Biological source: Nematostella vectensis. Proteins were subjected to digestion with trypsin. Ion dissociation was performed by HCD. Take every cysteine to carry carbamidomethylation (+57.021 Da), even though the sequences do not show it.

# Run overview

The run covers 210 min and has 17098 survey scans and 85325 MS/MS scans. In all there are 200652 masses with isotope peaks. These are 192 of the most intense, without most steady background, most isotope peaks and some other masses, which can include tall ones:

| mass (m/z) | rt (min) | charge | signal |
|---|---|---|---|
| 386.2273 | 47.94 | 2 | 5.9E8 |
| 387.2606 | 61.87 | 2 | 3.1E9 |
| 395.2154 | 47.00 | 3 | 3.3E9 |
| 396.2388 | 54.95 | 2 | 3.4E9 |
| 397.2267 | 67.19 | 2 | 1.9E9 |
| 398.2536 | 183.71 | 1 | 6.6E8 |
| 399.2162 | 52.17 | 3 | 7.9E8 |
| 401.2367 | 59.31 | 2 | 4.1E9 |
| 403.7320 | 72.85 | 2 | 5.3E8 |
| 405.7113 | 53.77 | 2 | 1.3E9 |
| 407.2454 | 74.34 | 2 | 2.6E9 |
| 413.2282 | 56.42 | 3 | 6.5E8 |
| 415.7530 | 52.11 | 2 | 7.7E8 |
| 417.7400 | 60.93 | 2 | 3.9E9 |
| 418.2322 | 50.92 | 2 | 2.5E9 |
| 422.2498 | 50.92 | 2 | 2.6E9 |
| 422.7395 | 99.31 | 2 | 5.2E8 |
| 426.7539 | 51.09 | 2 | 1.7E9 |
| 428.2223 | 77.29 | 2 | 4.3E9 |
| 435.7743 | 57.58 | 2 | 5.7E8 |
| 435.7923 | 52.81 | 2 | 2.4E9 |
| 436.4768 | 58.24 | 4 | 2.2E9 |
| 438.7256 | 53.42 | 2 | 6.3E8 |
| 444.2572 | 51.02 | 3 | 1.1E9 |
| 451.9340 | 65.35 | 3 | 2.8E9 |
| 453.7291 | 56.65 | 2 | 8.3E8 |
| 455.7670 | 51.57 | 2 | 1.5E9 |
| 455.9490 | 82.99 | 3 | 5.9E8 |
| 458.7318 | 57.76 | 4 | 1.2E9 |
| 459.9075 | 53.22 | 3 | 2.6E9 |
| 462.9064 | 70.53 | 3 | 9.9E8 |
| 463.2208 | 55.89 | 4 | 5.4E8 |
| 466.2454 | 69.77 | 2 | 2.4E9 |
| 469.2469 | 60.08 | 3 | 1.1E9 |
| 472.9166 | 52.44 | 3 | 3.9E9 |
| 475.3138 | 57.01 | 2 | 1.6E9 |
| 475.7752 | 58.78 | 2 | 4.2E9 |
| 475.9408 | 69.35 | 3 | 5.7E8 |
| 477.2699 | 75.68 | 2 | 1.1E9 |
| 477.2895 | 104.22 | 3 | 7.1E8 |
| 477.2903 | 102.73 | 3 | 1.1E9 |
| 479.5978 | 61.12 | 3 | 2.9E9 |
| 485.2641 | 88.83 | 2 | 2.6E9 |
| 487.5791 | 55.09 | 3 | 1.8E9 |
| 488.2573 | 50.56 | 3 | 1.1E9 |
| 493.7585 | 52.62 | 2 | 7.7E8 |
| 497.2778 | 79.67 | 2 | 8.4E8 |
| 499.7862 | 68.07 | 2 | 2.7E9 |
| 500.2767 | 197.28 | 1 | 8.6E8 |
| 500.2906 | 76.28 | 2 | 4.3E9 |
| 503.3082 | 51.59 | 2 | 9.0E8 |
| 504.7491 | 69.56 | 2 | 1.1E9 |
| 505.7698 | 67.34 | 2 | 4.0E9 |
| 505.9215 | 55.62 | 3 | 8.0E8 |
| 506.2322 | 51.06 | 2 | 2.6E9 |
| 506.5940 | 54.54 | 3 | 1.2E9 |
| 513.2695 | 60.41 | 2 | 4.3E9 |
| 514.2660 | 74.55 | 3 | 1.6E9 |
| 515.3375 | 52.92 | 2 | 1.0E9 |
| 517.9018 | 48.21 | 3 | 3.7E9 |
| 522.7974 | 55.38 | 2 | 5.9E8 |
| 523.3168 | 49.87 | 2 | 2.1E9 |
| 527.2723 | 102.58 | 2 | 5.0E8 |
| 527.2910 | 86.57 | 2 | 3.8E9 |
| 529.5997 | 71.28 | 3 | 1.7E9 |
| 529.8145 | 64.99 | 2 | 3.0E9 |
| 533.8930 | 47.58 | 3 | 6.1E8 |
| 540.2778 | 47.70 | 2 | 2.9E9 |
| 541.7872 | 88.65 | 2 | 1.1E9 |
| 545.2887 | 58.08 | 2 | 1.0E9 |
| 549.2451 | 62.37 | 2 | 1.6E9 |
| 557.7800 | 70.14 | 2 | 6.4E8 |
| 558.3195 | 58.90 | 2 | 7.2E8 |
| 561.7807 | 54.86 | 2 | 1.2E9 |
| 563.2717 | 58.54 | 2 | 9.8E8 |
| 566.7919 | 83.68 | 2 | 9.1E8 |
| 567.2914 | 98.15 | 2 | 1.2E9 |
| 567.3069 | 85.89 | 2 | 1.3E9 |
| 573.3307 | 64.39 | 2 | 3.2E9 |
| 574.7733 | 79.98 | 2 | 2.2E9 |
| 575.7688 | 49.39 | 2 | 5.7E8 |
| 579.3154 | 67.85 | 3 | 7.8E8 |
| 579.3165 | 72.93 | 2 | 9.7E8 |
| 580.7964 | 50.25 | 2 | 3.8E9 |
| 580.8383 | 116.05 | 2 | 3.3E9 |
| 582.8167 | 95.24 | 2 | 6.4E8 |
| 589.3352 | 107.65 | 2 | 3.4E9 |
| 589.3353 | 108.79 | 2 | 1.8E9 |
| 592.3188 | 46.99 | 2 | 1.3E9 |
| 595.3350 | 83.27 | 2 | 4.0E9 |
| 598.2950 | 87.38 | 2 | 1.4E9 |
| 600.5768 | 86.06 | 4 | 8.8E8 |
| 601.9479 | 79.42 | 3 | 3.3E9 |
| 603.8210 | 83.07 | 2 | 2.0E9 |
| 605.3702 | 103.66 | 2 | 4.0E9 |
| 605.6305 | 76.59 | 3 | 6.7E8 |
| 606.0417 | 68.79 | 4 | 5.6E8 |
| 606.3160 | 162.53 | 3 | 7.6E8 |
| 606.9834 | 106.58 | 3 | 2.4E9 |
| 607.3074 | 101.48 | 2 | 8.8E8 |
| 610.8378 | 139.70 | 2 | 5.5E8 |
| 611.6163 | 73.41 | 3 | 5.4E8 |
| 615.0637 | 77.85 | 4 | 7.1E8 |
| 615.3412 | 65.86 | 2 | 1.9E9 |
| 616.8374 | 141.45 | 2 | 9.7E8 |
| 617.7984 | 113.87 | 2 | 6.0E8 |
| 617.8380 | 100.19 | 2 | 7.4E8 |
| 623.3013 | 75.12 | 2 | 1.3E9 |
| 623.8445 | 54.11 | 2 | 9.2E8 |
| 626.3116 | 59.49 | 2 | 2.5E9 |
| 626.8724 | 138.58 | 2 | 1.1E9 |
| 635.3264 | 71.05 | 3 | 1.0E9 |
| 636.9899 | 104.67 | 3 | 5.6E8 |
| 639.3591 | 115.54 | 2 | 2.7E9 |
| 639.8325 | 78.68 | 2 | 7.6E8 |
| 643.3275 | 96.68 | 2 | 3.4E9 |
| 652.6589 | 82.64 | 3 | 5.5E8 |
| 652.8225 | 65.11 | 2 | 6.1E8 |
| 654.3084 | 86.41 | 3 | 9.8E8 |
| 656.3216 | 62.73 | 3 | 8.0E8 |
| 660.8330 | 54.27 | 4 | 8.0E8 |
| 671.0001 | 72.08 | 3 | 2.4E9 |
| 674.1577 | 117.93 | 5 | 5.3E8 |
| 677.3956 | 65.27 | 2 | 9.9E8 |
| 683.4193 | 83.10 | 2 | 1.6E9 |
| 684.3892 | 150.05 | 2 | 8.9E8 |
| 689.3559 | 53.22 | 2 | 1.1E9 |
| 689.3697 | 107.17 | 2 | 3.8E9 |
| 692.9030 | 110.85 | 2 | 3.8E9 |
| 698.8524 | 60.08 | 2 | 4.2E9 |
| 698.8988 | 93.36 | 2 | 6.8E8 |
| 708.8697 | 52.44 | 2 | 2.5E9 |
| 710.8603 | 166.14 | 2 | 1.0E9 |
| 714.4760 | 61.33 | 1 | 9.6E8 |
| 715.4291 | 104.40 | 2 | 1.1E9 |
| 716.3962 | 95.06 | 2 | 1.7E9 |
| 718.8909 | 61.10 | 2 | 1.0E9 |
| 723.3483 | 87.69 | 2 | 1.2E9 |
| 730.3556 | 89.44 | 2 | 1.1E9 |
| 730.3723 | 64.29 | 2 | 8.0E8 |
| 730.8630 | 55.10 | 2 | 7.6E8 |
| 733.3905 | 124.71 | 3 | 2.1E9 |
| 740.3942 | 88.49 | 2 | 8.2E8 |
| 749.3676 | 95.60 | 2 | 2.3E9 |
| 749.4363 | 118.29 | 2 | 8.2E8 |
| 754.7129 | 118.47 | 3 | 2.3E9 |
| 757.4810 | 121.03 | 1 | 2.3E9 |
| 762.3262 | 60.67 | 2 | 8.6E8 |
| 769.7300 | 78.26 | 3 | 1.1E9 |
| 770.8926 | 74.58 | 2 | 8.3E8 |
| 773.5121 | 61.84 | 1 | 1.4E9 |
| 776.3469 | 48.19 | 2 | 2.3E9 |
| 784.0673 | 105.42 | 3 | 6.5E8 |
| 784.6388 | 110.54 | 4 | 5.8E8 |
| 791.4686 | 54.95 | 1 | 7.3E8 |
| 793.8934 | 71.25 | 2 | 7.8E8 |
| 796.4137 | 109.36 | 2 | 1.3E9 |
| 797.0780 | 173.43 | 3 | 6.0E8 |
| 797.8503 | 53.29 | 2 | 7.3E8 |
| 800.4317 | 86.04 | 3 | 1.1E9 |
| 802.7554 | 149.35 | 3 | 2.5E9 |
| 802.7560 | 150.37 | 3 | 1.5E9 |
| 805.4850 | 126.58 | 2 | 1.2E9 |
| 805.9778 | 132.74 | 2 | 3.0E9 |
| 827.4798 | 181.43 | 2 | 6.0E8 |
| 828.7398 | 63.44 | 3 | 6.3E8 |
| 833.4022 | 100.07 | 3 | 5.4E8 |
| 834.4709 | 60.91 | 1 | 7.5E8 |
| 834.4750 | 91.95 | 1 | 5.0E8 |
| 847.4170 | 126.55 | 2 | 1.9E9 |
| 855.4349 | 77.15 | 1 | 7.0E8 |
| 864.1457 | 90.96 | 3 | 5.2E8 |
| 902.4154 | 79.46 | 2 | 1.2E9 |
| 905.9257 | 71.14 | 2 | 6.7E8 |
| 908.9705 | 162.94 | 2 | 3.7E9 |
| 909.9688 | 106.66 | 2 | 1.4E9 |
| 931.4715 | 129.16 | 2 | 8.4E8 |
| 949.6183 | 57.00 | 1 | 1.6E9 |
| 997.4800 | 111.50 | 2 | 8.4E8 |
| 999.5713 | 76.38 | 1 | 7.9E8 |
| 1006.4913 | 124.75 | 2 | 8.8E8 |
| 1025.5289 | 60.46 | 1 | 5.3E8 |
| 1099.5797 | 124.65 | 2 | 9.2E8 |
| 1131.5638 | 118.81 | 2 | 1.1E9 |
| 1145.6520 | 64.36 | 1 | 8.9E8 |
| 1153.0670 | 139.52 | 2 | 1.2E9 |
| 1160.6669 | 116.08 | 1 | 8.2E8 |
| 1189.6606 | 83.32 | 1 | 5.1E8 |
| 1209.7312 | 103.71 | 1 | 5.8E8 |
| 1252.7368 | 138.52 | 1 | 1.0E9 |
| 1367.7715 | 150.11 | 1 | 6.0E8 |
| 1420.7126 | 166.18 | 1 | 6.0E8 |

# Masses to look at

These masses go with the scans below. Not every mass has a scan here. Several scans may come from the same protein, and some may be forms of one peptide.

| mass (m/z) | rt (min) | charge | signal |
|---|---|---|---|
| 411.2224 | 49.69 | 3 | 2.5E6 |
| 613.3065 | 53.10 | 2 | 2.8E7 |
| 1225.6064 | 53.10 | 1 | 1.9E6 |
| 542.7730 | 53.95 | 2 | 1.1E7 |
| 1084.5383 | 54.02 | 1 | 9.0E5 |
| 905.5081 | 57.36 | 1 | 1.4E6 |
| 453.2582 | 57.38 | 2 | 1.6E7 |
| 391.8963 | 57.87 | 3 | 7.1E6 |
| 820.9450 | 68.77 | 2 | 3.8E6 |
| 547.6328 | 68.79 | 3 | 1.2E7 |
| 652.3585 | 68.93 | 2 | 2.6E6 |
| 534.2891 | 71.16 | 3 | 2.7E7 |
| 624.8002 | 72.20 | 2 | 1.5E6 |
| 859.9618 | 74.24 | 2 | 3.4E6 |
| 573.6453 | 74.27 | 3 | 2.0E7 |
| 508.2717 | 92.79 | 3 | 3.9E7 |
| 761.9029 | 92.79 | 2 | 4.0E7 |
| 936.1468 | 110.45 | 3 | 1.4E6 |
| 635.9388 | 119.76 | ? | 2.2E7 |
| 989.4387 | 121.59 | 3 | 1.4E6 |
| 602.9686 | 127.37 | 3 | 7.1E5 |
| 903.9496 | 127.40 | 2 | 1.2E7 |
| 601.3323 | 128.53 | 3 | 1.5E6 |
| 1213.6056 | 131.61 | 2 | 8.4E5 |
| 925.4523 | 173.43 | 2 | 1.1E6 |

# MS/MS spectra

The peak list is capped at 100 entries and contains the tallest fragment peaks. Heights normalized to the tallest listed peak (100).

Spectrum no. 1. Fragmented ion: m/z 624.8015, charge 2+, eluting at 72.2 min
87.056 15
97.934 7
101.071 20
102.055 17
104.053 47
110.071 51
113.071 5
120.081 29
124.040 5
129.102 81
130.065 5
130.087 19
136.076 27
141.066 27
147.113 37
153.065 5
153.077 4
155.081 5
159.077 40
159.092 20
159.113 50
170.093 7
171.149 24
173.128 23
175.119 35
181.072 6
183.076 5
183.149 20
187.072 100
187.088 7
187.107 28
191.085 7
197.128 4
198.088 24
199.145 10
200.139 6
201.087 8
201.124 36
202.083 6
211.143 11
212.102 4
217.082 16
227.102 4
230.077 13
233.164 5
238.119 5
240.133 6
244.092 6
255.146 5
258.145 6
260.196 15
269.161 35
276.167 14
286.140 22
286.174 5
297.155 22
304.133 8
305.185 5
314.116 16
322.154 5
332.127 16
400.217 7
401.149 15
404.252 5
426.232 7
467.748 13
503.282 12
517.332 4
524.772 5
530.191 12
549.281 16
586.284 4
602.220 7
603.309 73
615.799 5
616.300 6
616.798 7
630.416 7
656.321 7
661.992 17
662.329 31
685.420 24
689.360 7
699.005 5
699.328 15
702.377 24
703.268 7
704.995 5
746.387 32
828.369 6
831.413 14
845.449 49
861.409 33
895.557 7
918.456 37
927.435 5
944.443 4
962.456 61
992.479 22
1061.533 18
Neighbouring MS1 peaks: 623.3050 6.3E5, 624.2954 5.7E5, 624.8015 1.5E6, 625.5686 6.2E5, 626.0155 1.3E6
What it could be: {"GEVTDGWNEIK at M+1": "99%"}
Assignments: 87.056: Imm-N, 102.055: Imm-E, 129.102: y1-H2O, 130.087: y1-NH3, 147.113: y1, 159.077: a2, 159.092: Imm-W, 187.072: b2, 258.145: a3, 260.196: y2, 286.140: b3, 503.282: y4, 689.360: y5, 746.387: y6, 861.409: y7, 944.443: y8-H2O, 962.456: y8, 1061.533: y9

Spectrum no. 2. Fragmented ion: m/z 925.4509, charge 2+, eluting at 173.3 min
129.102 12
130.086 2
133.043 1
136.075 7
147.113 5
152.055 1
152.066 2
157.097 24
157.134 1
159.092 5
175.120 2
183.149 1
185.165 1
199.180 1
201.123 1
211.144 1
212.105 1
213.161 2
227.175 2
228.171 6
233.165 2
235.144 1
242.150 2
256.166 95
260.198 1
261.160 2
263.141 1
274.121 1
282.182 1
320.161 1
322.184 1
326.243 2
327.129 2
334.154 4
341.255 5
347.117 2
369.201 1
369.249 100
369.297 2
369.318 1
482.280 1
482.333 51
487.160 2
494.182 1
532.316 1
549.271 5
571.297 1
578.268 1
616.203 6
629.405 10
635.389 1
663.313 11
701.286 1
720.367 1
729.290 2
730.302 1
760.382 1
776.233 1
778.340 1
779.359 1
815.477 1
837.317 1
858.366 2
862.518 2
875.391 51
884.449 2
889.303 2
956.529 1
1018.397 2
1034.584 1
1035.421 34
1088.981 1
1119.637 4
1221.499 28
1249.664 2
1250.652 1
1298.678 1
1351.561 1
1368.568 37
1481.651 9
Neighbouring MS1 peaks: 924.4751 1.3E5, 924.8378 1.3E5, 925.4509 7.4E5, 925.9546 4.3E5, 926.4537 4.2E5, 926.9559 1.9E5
What it could be: {"(+43.01)-LVLIFWCPDNCEIK": "90%"}
Assignments: 129.102: a1, 130.086: y1-NH3, 133.043: Imm-C(cam), 147.113: y1, 157.097: b1, 159.092: Imm-W, 185.165: int VL-CO, 199.180: int LI-CO, 213.161: int VL, 227.175: int LI, 228.171: a2, 233.165: int IF-CO, 256.166: b2, 260.198: y2, 261.160: int IF, 326.243: int VLI, 327.129: int PDN, 334.154: int FW, 341.255: a3, 347.117: int WC, 369.249: b3, 482.333: b4, 487.160: int CPDN, 494.182: int FWC, 549.271: y4, 616.203: int PDNCE, 629.405: b5, 663.313: y5, 729.290: int PDNCEI, 778.340: y6, 815.477: b6, 858.366: y7-NH3, 875.391: y7, 1018.397: y8-NH3, 1035.421: y8, 1221.499: y9, 1368.568: y10, 1481.651: y11

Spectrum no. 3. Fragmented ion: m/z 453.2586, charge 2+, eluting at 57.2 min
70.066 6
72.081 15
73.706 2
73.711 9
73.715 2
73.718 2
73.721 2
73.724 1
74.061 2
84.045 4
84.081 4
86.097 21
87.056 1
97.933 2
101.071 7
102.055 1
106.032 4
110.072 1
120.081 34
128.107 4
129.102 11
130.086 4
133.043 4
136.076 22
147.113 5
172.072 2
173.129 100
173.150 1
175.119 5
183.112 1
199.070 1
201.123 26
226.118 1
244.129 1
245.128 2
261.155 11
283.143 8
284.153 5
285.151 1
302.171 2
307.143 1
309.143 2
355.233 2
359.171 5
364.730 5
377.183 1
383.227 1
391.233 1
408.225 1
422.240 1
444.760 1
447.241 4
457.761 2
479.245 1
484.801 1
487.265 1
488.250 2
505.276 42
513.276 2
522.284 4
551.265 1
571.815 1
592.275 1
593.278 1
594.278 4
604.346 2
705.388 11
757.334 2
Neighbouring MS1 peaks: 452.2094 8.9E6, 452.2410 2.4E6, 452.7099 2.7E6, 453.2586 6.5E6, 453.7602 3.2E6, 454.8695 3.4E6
What it could be: {"TVTVPFNK": "99%"}
Assignments: 70.066: Imm-P, 72.081: Imm-V, 74.061: a1, 84.081: Imm-K-NH3, 87.056: Imm-N, 120.081: Imm-F, 129.102: y1-H2O, 130.086: y1-NH3, 147.113: y1, 173.129: a2, 183.112: b2-H2O, 201.123: b2, 244.129: y2-NH3, 245.128: int PF, 261.155: y2, 302.171: b3, 359.171: int PFN, 383.227: b4-H2O, 408.225: y3, 487.265: y4-H2O, 488.250: y4-NH3, 505.276: y4, 604.346: y5, 705.388: y6

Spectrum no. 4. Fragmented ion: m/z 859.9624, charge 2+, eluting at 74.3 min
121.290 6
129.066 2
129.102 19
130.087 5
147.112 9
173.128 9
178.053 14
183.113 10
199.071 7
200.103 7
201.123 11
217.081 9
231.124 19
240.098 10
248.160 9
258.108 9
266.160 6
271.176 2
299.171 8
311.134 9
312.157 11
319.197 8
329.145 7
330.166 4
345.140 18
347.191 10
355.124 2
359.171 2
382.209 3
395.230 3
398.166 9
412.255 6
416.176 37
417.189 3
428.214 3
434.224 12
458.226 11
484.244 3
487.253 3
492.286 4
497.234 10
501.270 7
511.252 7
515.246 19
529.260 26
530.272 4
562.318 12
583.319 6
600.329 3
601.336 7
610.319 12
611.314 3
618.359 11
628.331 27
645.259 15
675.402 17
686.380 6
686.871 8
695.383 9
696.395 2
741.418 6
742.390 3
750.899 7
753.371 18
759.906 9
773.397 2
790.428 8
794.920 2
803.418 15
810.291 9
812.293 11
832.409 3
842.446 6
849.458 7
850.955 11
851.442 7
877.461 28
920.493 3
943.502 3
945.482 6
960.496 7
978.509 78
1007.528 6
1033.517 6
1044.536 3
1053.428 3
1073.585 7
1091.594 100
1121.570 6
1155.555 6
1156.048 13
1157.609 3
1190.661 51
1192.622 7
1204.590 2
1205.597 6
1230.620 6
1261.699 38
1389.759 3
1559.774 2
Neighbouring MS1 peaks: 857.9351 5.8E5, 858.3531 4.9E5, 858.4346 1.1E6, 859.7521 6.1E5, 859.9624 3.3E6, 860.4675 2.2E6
What it could be: {"ISEQAVITSDIKDATK": "99%"}
Assignments: 129.102: y1-H2O, 130.087: y1-NH3, 147.112: y1, 173.128: a2, 183.113: b2-H2O, 199.071: int SE-H2O, 200.103: int QA, 201.123: b2, 217.081: int SE, 240.098: int EQ-H2O, 248.160: y2, 258.108: int EQ, 299.171: int QAV, 311.134: int EQA-H2O, 312.157: b3-H2O, 319.197: y3, 329.145: int EQA, 330.166: b3, 345.140: int SEQ, 412.255: int QAVI, 416.176: int SEQA, 428.214: int EQAV, 434.224: y4, 458.226: b4, 501.270: a5, 511.252: b5-H2O, 529.260: b5, 562.318: y5, 610.319: b6-H2O, 628.331: b6, 675.402: y6, 686.380: y13-H2O 2+, 686.871: y13-NH3 2+, 695.383: y13 2+, 741.418: b7, 750.899: y14-H2O 2+, 759.906: y14 2+, 773.397: y7-NH3, 790.428: y7, 803.418: y15 2+, 850.955: p-H2O 2+, 851.442: p-NH3 2+, 877.461: y8, 960.496: y9-H2O, 978.509: y9, 1073.585: y10-H2O, 1091.594: y10, 1157.609: b11, 1190.661: y11, 1261.699: y12, 1389.759: y13
Likely interfering peptide: LTPSEANSAFQAQSLR, charge 2, m/z 860.44; its peaks: 849.458: y7, 920.493: y8, 1007.528: y9, 1121.570: y10

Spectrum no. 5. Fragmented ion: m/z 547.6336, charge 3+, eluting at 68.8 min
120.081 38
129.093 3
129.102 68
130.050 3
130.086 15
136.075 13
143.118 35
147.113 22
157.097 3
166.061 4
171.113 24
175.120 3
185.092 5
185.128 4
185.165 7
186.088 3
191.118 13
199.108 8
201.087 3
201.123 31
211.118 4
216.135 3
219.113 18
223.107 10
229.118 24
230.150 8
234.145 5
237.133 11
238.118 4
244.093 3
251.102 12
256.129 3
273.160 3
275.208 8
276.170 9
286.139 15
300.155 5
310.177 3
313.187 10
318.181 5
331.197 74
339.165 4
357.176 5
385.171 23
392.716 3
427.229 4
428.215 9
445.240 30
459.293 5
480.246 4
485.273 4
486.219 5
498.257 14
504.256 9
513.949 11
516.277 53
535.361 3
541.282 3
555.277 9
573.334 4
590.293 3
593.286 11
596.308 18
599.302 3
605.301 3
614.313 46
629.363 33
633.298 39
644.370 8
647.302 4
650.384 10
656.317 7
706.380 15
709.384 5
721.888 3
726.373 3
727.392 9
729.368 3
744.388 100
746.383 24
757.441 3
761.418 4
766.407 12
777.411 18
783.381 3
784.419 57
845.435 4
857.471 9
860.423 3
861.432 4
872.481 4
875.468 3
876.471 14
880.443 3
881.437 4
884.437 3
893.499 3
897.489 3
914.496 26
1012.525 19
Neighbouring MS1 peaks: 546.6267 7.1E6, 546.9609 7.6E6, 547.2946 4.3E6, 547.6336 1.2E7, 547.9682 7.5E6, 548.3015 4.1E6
What it could be: {"KTPSAEIGIDLANPSK": "99%"}
Assignments: 129.102: y1-H2O, 130.086: y1-NH3, 143.118: int IG-CO, 147.113: y1, 157.097: y3-H2O 2+, 171.113: int IG, 185.092: int PS, 185.128: int LA, 186.088: int AN, 199.108: b4-NH3 2+, 201.087: int AE, 201.123: int ID-CO, 216.135: y2-H2O, 229.118: int ID, 230.150: b2, 234.145: y2, 238.118: int PSA-H2O, 256.129: int PSA, 286.139: int TPS, 300.155: int EIG, 310.177: b3-NH3, 313.187: y3-H2O, 331.197: y3, 357.176: int TPSA, 385.171: int PSAE, 392.716: b8 2+, 427.229: y4-H2O, 428.215: y4-NH3, 445.240: y4, 485.273: b5, 498.257: b10-NH3 2+, 516.277: y5, 555.277: int PSAEIG, 596.308: b6-H2O, 614.313: b6, 629.363: y6, 706.380: y14 2+, 709.384: b7-H2O, 726.373: y7-H2O, 727.392: b7, 744.388: y7, 766.407: b8-H2O, 784.419: b8, 857.471: y8, 914.496: y9, 1012.525: b10

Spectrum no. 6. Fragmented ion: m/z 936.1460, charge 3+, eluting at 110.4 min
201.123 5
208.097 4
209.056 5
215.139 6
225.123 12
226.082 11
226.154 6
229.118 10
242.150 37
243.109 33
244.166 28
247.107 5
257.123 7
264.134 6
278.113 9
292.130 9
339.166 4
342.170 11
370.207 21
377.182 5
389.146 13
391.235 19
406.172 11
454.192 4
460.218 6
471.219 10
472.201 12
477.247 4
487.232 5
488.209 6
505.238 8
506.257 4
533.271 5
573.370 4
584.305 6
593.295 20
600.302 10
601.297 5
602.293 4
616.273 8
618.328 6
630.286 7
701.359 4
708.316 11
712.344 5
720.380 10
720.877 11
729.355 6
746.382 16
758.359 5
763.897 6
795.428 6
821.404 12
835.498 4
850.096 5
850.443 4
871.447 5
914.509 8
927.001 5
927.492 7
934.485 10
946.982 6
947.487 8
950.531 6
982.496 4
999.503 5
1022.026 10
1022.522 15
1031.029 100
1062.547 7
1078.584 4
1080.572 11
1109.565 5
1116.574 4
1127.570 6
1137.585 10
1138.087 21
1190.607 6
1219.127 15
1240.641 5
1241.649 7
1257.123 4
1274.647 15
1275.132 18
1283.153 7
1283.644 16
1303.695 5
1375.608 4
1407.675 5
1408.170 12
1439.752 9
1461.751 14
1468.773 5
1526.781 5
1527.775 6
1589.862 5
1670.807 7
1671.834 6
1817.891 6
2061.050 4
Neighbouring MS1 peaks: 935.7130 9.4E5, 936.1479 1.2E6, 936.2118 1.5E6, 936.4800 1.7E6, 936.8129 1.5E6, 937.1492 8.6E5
What it could be: {"LQQYNVPASTDKGTLQQLLDSDFPK": "99%"}
Assignments: 201.123: int LD-CO, 215.139: int TL, 225.123: b2-NH3, 226.154: y2-H2O, 229.118: int LD, 242.150: b2, 244.166: y2, 257.123: int QQ, 264.134: int QY-CO, 278.113: int YN, 292.130: int QY, 370.207: b3, 377.182: int YNV, 391.235: y3, 406.172: int QYN, 472.201: int PASTD, 505.238: int QYNV, 506.257: y4, 533.271: b4, 593.295: y5, 600.302: int PASTDK, 630.286: b5-NH3, 708.316: y6, 729.355: b6-NH3, 746.382: b6, 795.428: y14 2+, 821.404: y7, 934.485: y8, 946.982: y17 2+, 947.487: y17 2+ isotope, 982.496: y18 2+, 1022.026: y19-H2O 2+, 1022.522: y19-NH3 2+, 1031.029: y19 2+, 1062.547: y9, 1080.572: y20 2+, 1137.585: y21 2+, 1138.087: y21 2+ isotope, 1190.607: y10, 1219.127: y22 2+, 1274.647: y23-NH3 2+, 1283.153: y23 2+, 1283.644: y23 2+ isotope, 1303.695: y11, 1461.751: y13, 1589.862: y14, 2061.050: y19

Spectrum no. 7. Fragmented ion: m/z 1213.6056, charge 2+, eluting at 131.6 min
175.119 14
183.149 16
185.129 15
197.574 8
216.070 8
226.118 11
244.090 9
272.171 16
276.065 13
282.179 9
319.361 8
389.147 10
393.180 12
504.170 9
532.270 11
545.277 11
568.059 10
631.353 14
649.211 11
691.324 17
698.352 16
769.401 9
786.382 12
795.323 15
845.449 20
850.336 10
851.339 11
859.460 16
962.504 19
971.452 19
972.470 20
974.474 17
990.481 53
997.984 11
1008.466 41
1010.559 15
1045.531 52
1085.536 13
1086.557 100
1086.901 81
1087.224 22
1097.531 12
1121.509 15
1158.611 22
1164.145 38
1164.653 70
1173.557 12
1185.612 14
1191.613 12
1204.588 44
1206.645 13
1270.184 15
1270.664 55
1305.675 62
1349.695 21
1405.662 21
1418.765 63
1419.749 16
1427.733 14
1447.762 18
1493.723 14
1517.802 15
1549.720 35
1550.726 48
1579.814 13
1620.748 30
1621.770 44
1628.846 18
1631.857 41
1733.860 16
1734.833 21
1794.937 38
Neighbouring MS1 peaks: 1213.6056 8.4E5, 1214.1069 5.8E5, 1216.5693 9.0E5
What it could be: {"DLCDKYNVLFIADEVQTGLGR": "99%"}
Assignments: 175.119: y1, 389.147: b3, 504.170: b4, 631.353: y6, 795.323: b6, 859.460: y8, 974.474: y9, 1045.531: y10, 1121.509: b9, 1158.611: y11, 1204.588: p-H2O 2+, 1305.675: y12, 1418.765: y13, 1517.802: y14, 1549.720: b13-H2O, 1550.726: b13-NH3, 1631.857: y15, 1794.937: y16

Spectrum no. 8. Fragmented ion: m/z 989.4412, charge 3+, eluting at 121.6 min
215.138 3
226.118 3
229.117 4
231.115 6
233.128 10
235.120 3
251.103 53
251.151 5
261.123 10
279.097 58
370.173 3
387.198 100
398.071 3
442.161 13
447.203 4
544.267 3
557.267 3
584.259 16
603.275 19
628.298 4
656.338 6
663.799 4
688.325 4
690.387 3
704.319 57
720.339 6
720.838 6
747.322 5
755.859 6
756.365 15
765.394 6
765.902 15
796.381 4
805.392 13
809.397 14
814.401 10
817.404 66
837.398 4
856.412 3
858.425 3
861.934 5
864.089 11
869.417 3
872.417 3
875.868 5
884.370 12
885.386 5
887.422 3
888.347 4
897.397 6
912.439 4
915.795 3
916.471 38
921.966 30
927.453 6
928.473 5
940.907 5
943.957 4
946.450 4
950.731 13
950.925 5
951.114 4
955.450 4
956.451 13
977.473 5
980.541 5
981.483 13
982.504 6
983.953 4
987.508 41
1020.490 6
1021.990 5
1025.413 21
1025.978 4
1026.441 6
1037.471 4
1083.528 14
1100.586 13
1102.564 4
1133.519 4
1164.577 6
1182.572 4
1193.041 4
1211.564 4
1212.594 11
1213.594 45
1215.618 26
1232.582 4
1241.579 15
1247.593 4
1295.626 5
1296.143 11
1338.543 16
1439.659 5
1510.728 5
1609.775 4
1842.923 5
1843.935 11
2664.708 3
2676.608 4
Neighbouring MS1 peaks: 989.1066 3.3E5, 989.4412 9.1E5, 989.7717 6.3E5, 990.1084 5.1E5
What it could be: not identified

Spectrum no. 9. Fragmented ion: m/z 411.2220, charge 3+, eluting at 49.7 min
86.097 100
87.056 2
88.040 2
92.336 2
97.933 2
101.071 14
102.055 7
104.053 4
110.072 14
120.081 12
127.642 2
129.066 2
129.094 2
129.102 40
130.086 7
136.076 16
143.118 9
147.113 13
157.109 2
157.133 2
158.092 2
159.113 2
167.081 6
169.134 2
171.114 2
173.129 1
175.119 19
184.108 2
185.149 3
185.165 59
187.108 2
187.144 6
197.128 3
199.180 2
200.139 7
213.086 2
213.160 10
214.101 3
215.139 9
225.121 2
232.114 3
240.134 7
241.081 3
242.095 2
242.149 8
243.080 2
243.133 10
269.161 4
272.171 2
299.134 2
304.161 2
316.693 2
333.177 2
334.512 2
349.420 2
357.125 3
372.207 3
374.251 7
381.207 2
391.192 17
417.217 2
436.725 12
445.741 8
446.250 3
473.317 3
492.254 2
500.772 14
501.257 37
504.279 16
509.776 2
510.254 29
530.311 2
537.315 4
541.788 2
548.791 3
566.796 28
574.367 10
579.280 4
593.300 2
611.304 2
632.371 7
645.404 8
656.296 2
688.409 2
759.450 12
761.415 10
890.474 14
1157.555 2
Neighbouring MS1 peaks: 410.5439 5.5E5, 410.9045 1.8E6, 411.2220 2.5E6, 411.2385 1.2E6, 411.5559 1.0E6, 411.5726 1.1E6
What it could be: {"VLEEEKLSER": "99%"}
Assignments: 86.097: Imm-L/I, 102.055: Imm-E, 157.109: y1-H2O, 158.092: y1-NH3, 175.119: y1, 185.165: a2, 213.160: b2, 215.139: int LE-CO, 243.133: int LE, 304.161: y2, 316.693: y5 2+, 372.207: y6-H2O 2+, 381.207: y6 2+, 391.192: y3, 436.725: y7-H2O 2+, 445.741: y7 2+, 501.257: y8-H2O 2+, 504.279: y4, 510.254: y8 2+, 566.796: y9 2+, 632.371: y5, 761.415: y6, 890.474: y7

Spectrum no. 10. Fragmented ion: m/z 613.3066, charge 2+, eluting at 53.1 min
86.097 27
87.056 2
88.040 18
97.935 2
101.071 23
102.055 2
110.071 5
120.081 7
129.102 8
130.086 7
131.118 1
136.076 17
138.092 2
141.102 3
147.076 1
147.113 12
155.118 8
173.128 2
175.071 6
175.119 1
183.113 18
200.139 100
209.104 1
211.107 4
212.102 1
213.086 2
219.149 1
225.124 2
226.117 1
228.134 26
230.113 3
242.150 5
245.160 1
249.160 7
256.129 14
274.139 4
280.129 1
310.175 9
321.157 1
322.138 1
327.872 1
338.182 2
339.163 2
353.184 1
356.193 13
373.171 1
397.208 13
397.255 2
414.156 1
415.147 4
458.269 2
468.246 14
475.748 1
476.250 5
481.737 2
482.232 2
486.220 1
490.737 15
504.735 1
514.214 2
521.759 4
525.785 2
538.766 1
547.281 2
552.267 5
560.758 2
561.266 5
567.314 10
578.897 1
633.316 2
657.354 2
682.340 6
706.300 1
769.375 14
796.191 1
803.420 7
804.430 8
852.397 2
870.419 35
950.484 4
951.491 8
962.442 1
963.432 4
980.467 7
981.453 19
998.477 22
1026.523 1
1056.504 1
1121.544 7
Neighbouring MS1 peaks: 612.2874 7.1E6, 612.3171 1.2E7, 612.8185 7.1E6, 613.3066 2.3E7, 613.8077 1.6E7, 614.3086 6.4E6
What it could be: {"NLQTSDVASYK": "99%"}
Assignments: 86.097: Imm-L/I, 87.056: a1, 88.040: Imm-D, 101.071: Imm-Q, 129.102: y1-H2O, 130.086: y1-NH3, 136.076: Imm-Y, 147.113: y1, 200.139: a2, 211.107: b2-NH3, 212.102: int QT-H2O, 228.134: b2, 230.113: int QT, 242.150: int LQ, 310.175: y2, 322.138: int ASY, 338.182: b3-H2O, 339.163: b3-NH3, 356.193: b3, 373.171: int SDVA, 397.208: y3, 468.246: y4, 490.737: y9-H2O 2+, 547.281: y10-H2O 2+, 567.314: y5, 682.340: y6, 769.375: y7, 870.419: y8, 980.467: y9-H2O, 981.453: y9-NH3, 998.477: y9

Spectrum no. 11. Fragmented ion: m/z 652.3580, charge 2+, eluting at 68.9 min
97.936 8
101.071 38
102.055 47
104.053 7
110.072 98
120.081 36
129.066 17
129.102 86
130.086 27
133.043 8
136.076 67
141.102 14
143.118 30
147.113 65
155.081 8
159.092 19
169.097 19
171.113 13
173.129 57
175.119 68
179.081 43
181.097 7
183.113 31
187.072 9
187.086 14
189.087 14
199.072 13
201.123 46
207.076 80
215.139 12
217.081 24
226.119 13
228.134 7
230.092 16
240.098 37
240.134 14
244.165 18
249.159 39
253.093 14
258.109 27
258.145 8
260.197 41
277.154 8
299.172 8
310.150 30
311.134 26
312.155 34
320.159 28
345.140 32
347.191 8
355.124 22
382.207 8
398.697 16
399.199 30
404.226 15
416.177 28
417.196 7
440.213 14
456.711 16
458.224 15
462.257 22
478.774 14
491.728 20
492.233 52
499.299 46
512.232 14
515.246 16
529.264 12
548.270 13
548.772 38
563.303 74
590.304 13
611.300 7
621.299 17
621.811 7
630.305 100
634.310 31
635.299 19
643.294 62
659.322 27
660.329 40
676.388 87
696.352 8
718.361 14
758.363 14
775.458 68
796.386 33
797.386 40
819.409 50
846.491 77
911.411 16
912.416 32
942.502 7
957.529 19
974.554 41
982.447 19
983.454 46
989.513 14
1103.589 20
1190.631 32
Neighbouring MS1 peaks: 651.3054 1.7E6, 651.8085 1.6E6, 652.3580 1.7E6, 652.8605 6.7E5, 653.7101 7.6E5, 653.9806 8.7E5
Relative to scan 4, the neutral mass is about 415.21 Da lighter. The peaks in common include scan 4's b2, b4, b5 and y1. Shifted by that mass: scan 4's y6 to 260.197 (y2 here), y8 to 462.257 (y4 here), y9 to 563.303 (y5 here), y10 to 676.388 (y6 here), y11 to 775.458 (y7 here).
What it could be: {"ISEQAVITSDIK": "99%"}
Assignments: 101.071: Imm-Q, 102.055: Imm-E, 129.102: y1-H2O, 130.086: y1-NH3, 147.113: y1, 173.129: a2, 183.113: b2-H2O, 201.123: b2, 260.197: y2, 299.172: int QAV, 312.155: b3-H2O, 345.140: int SEQ, 416.177: int SEQA, 417.196: int ITSD, 440.213: b4-H2O, 458.224: b4, 462.257: y4, 478.774: y9-H2O 2+, 512.232: b5-NH3, 529.264: b5, 563.303: y5, 611.300: b6-NH3, 676.388: y6, 775.458: y7, 846.491: y8, 957.529: y9-NH3, 974.554: y9, 1103.589: y10, 1190.631: y11

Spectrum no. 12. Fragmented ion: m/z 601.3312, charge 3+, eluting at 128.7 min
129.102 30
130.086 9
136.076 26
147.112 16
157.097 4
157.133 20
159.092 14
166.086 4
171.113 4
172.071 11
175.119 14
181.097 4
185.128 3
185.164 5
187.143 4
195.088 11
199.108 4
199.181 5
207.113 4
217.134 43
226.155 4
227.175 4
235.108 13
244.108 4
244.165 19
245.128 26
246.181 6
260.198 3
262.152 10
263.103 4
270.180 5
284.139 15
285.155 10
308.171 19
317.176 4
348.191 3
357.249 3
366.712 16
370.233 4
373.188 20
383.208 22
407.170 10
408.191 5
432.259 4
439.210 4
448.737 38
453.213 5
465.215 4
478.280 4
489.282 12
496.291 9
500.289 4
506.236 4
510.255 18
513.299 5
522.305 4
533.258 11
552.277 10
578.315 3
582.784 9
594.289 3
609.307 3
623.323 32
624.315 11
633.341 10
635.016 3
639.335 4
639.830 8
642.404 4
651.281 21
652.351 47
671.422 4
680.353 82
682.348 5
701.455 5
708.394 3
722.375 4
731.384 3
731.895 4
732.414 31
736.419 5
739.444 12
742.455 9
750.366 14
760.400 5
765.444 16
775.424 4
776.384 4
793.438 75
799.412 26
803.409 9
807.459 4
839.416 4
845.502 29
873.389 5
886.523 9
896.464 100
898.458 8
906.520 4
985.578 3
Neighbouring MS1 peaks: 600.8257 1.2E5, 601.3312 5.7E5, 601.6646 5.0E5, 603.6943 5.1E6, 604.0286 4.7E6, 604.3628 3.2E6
What it could be: {"GHIMAIGLIPFYGWVK": "99%"}
Assignments: 129.102: y1-H2O, 130.086: y1-NH3, 136.076: Imm-Y, 147.112: y1, 157.133: int AI-CO, 159.092: Imm-W, 171.113: int IG, 185.128: int AI, 195.088: b2, 199.181: int LI-CO, 217.134: int PF-CO, 227.175: int LI, 244.108: int GW, 245.128: int PF, 246.181: y2, 308.171: b3, 373.188: int MAIG, 407.170: int YGW, 408.191: int PFY, 432.259: y3, 439.210: b4, 448.737: y7 2+, 465.215: int PFYG, 489.282: y4, 506.236: int YGWV, 510.255: b5, 652.351: y5, 680.353: b7, 765.444: a8, 775.424: b8-H2O, 793.438: b8, 799.412: y6, 896.464: y7, 906.520: b9

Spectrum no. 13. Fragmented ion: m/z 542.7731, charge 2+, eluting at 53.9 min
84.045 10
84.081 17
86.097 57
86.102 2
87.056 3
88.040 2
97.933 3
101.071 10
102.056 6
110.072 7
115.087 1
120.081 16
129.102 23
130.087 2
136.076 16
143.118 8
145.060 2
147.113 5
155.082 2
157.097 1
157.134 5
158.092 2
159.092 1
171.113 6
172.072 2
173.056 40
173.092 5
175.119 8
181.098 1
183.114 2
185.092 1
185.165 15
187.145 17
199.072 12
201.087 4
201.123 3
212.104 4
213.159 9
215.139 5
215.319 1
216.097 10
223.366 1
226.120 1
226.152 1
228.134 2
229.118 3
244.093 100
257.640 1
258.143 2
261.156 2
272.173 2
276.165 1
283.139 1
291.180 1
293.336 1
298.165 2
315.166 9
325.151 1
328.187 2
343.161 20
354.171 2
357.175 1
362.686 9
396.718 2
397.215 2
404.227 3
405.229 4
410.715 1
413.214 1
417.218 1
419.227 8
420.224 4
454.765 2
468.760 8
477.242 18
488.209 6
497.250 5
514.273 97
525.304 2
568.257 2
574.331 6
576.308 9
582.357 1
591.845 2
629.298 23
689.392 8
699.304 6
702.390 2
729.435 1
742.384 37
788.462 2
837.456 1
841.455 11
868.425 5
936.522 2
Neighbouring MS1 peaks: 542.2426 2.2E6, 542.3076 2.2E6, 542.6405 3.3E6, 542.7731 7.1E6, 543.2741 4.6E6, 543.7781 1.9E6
What it could be: {"DGAVLDPNAGR": "99%"}
Assignments: 86.097: Imm-L/I, 87.056: Imm-N, 88.040: a1, 143.118: int AV-CO, 145.060: a2, 158.092: y1-NH3, 171.113: int AV, 173.056: b2, 175.119: y1, 185.165: int VL-CO, 201.123: int LD-CO, 212.104: int PN, 213.159: int VL, 216.097: a3, 228.134: int GAV, 229.118: int LD, 244.093: b3, 257.640: y5 2+, 283.139: int PNA, 315.166: a4, 325.151: b4-H2O, 328.187: int VLD, 343.161: b4, 362.686: y7-H2O 2+, 417.218: y4, 497.250: y5-NH3, 514.273: y5, 629.298: y6, 742.384: y7, 841.455: y8

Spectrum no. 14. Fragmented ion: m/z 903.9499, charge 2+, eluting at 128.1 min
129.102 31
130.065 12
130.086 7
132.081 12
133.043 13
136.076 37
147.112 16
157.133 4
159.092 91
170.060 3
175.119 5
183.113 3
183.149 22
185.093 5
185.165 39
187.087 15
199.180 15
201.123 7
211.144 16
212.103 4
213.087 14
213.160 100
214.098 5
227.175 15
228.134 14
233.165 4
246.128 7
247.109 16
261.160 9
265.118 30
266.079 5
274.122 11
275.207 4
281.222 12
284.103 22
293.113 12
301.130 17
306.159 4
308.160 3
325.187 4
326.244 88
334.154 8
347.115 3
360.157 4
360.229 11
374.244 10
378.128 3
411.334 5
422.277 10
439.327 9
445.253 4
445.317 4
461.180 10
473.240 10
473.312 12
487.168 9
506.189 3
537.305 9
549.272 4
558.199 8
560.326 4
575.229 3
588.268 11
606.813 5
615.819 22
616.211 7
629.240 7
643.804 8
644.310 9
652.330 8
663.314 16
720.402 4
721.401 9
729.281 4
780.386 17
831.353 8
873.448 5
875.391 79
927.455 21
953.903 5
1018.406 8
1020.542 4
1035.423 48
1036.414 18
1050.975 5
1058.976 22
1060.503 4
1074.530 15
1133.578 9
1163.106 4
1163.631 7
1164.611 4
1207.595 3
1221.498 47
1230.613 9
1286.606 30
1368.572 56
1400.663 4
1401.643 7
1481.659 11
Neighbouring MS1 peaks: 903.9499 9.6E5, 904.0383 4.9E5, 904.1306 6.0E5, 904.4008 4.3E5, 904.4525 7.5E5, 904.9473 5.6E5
Against scan 2, the neutral mass is about 43.00 Da lighter. Shared peaks include scan 2's y1, y4, y5, y7, y8, y9, y10 and y11. Moved by the same mass: that scan's b2 to 213.160, b3 to 326.244, b4 to 439.327.
What it could be: {"LVLIFWCPDNCEIK": "99%"}
Assignments: 129.102: y1-H2O, 130.086: y1-NH3, 133.043: Imm-C(cam), 147.112: y1, 159.092: Imm-W, 185.093: int PD-CO, 185.165: a2, 199.180: int LI-CO, 213.087: int PD, 213.160: b2, 227.175: int LI, 233.165: int IF-CO, 261.160: int IF, 306.159: int FW-CO, 326.244: b3, 334.154: int FW, 347.115: int WC, 374.244: int LIF, 411.334: a4, 439.327: b4, 473.312: int VLIF, 549.272: y4, 560.326: int LIFW, 663.314: y5, 875.391: y7, 1018.406: y8-NH3, 1035.423: y8, 1221.498: y9, 1368.572: y10, 1400.663: b11-H2O, 1401.643: b11-NH3, 1481.659: y11

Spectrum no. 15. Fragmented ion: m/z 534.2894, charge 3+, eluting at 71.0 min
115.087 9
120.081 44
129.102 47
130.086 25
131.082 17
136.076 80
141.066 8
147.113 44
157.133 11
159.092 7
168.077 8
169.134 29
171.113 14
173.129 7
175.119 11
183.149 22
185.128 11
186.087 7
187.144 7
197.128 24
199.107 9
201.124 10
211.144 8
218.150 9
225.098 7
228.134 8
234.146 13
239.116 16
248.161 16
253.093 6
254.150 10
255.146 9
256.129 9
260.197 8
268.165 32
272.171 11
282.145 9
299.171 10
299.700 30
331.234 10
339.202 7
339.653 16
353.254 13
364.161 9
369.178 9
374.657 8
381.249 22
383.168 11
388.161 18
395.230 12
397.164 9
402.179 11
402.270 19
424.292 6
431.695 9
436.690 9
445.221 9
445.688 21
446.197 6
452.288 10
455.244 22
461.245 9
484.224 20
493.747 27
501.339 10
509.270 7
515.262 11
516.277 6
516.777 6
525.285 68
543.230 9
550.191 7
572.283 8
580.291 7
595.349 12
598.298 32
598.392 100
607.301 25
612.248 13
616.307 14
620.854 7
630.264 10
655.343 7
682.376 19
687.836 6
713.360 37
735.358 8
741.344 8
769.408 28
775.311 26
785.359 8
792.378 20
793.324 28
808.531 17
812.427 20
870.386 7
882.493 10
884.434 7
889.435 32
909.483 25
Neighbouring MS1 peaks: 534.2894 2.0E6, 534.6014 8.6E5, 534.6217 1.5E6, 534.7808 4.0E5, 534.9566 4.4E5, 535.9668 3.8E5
What it could be: {"YGAHNYSPLPVALAK": "98%"}
Assignments: 129.102: y1-H2O, 130.086: y1-NH3, 136.076: Imm-Y, 147.113: y1, 201.124: y2-NH3, 218.150: y2, 268.165: int PVA, 299.700: y6 2+, 331.234: y3, 381.249: int LPVA, 388.161: b7-H2O 2+, 395.230: int SPLP, 397.164: b7 2+, 402.270: y4, 436.690: b8-H2O 2+, 445.688: b8 2+, 452.288: int PVALA, 501.339: y5, 543.230: b5, 598.392: y6, 682.376: y13-NH3 2+, 775.311: b7-H2O, 793.324: b7, 808.531: y8

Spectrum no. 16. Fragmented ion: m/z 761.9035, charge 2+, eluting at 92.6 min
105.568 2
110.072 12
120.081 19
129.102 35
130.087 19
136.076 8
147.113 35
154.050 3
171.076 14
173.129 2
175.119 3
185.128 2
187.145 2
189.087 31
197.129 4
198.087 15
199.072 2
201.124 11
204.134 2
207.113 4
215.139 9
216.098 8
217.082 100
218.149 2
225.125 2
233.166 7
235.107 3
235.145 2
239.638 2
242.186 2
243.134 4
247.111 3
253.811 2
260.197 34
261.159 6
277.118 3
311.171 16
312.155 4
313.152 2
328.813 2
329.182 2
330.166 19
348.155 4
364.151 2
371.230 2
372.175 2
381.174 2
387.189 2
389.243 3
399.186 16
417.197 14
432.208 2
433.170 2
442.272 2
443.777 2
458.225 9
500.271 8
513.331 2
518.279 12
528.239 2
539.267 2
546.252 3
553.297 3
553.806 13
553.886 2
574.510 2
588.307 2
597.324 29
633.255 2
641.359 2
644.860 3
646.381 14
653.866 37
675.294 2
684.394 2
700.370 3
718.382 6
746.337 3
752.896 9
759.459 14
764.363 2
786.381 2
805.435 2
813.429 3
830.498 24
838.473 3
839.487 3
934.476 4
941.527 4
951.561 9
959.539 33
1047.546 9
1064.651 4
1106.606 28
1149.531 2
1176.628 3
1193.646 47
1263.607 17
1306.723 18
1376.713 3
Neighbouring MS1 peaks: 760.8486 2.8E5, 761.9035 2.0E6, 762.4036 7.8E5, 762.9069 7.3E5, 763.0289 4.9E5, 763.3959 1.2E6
What it could be: {"SELSFEALKEELK": "99%"}
Assignments: 120.081: Imm-F, 129.102: y1-H2O, 130.087: y1-NH3, 147.113: y1, 173.129: int LS-CO, 185.128: int AL, 189.087: a2, 199.072: b2-H2O, 201.124: int LS, 207.113: int SF-CO, 215.139: int EL-CO, 217.082: b2, 225.125: int EL-H2O, 235.107: int SF, 242.186: y2-H2O, 243.134: int EL, 260.197: y2, 277.118: int FE, 312.155: b3-H2O, 330.166: b3, 348.155: int FEA, 364.151: int SFE, 371.230: y3-H2O, 372.175: int EEL, 387.189: int KEE, 389.243: y3, 399.186: b4-H2O, 417.197: b4, 500.271: y4-H2O, 518.279: y4, 546.252: b5-H2O, 553.806: y9 2+, 597.324: y10 2+, 644.860: y11-H2O 2+, 646.381: y5, 653.866: y11 2+, 675.294: b6-H2O, 718.382: y12 2+, 746.337: b7-H2O, 752.896: p-H2O 2+, 759.459: y6, 830.498: y7, 941.527: y8-H2O, 959.539: y8, 1106.606: y9, 1193.646: y10, 1263.607: b11, 1306.723: y11

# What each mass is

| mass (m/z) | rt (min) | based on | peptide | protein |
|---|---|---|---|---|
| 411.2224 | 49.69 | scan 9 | VLEEEKLSER | Ornithine aminotransferase (A7RIC3) |
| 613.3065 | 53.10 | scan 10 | NLQTSDVASYK | Uncharacterized protein (A7RYG0) |
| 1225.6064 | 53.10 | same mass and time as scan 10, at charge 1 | NLQTSDVASYK | Uncharacterized protein (A7RYG0) |
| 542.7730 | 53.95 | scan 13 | DGAVLDPNAGR | Uncharacterized protein (A7RYG0) |
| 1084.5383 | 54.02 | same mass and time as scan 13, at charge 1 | DGAVLDPNAGR | Uncharacterized protein (A7RYG0) |
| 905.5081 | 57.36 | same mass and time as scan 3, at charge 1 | TVTVPFNK | Uncharacterized protein (A7RYG0) |
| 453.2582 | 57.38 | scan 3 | TVTVPFNK | Uncharacterized protein (A7RYG0) |
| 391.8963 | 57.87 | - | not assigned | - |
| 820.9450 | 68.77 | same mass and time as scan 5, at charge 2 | KTPSAEIGIDLANPSK | Uncharacterized protein (A7RYG0) |
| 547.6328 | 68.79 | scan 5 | KTPSAEIGIDLANPSK | Uncharacterized protein (A7RYG0) |
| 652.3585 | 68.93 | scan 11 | ISEQAVITSDIK | Uncharacterized protein (A7RYG0) |
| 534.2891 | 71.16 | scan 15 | YGAHNYSPLPVALAK | Ornithine aminotransferase (A7RIC3) |
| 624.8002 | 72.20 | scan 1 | GEVTDGWNEIK at M+1 | ADF-H domain-containing protein (A7S4X7) |
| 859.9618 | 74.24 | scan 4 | ISEQAVITSDIKDATK | Uncharacterized protein (A7RYG0) |
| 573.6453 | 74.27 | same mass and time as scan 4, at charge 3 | ISEQAVITSDIKDATK | Uncharacterized protein (A7RYG0) |
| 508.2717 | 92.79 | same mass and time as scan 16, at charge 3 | SELSFEALKEELK | ADF-H domain-containing protein (A7S4X7) |
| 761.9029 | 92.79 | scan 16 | SELSFEALKEELK | ADF-H domain-containing protein (A7S4X7) |
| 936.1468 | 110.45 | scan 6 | LQQYNVPASTDKGTLQQLLDSDFPK | Uncharacterized protein (A7S0Z4) |
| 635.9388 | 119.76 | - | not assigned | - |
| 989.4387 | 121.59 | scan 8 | not assigned | - |
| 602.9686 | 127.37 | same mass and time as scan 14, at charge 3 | LVLIFWCPDNCEIK | ADF-H domain-containing protein (A7S4X7) |
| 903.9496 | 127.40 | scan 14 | LVLIFWCPDNCEIK | ADF-H domain-containing protein (A7S4X7) |
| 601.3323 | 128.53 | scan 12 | GHIMAIGLIPFYGWVK | Uncharacterized protein (A7S0Z4) |
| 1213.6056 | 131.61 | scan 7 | DLCDKYNVLFIADEVQTGLGR | Ornithine aminotransferase (A7RIC3) |
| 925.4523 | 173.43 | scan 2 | (+43.01)-LVLIFWCPDNCEIK | ADF-H domain-containing protein (A7S4X7) |

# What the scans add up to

- Scans 1, 2, 14 and 16: 3 peptides of ADF-H domain-containing protein (NEMVEDRAFT_v1g236923, A7S4X7). These scans cover residues 8-18, 83-96 and 125-137 of its 140 residues.
- Scans 3, 4, 5, 10, 11 and 13: 6 peptides of Uncharacterized protein (NEMVEDRAFT_v1g236748, A7RYG0). These scans cover residues 22-29, 144-154, 239-254, 266-276 and 295-310 of its 753 residues.
- Scans 6 and 12: 2 peptides of Uncharacterized protein (NEMVEDRAFT_v1g242082, A7S0Z4). These scans cover residues 268-292 and 366-381 of its 466 residues.
- Scans 7, 9 and 15: 3 peptides of Ornithine aminotransferase (NEMVEDRAFT_v1g159041, A7RIC3). These scans cover residues 41-55, 242-262 and 330-339 of its 431 residues.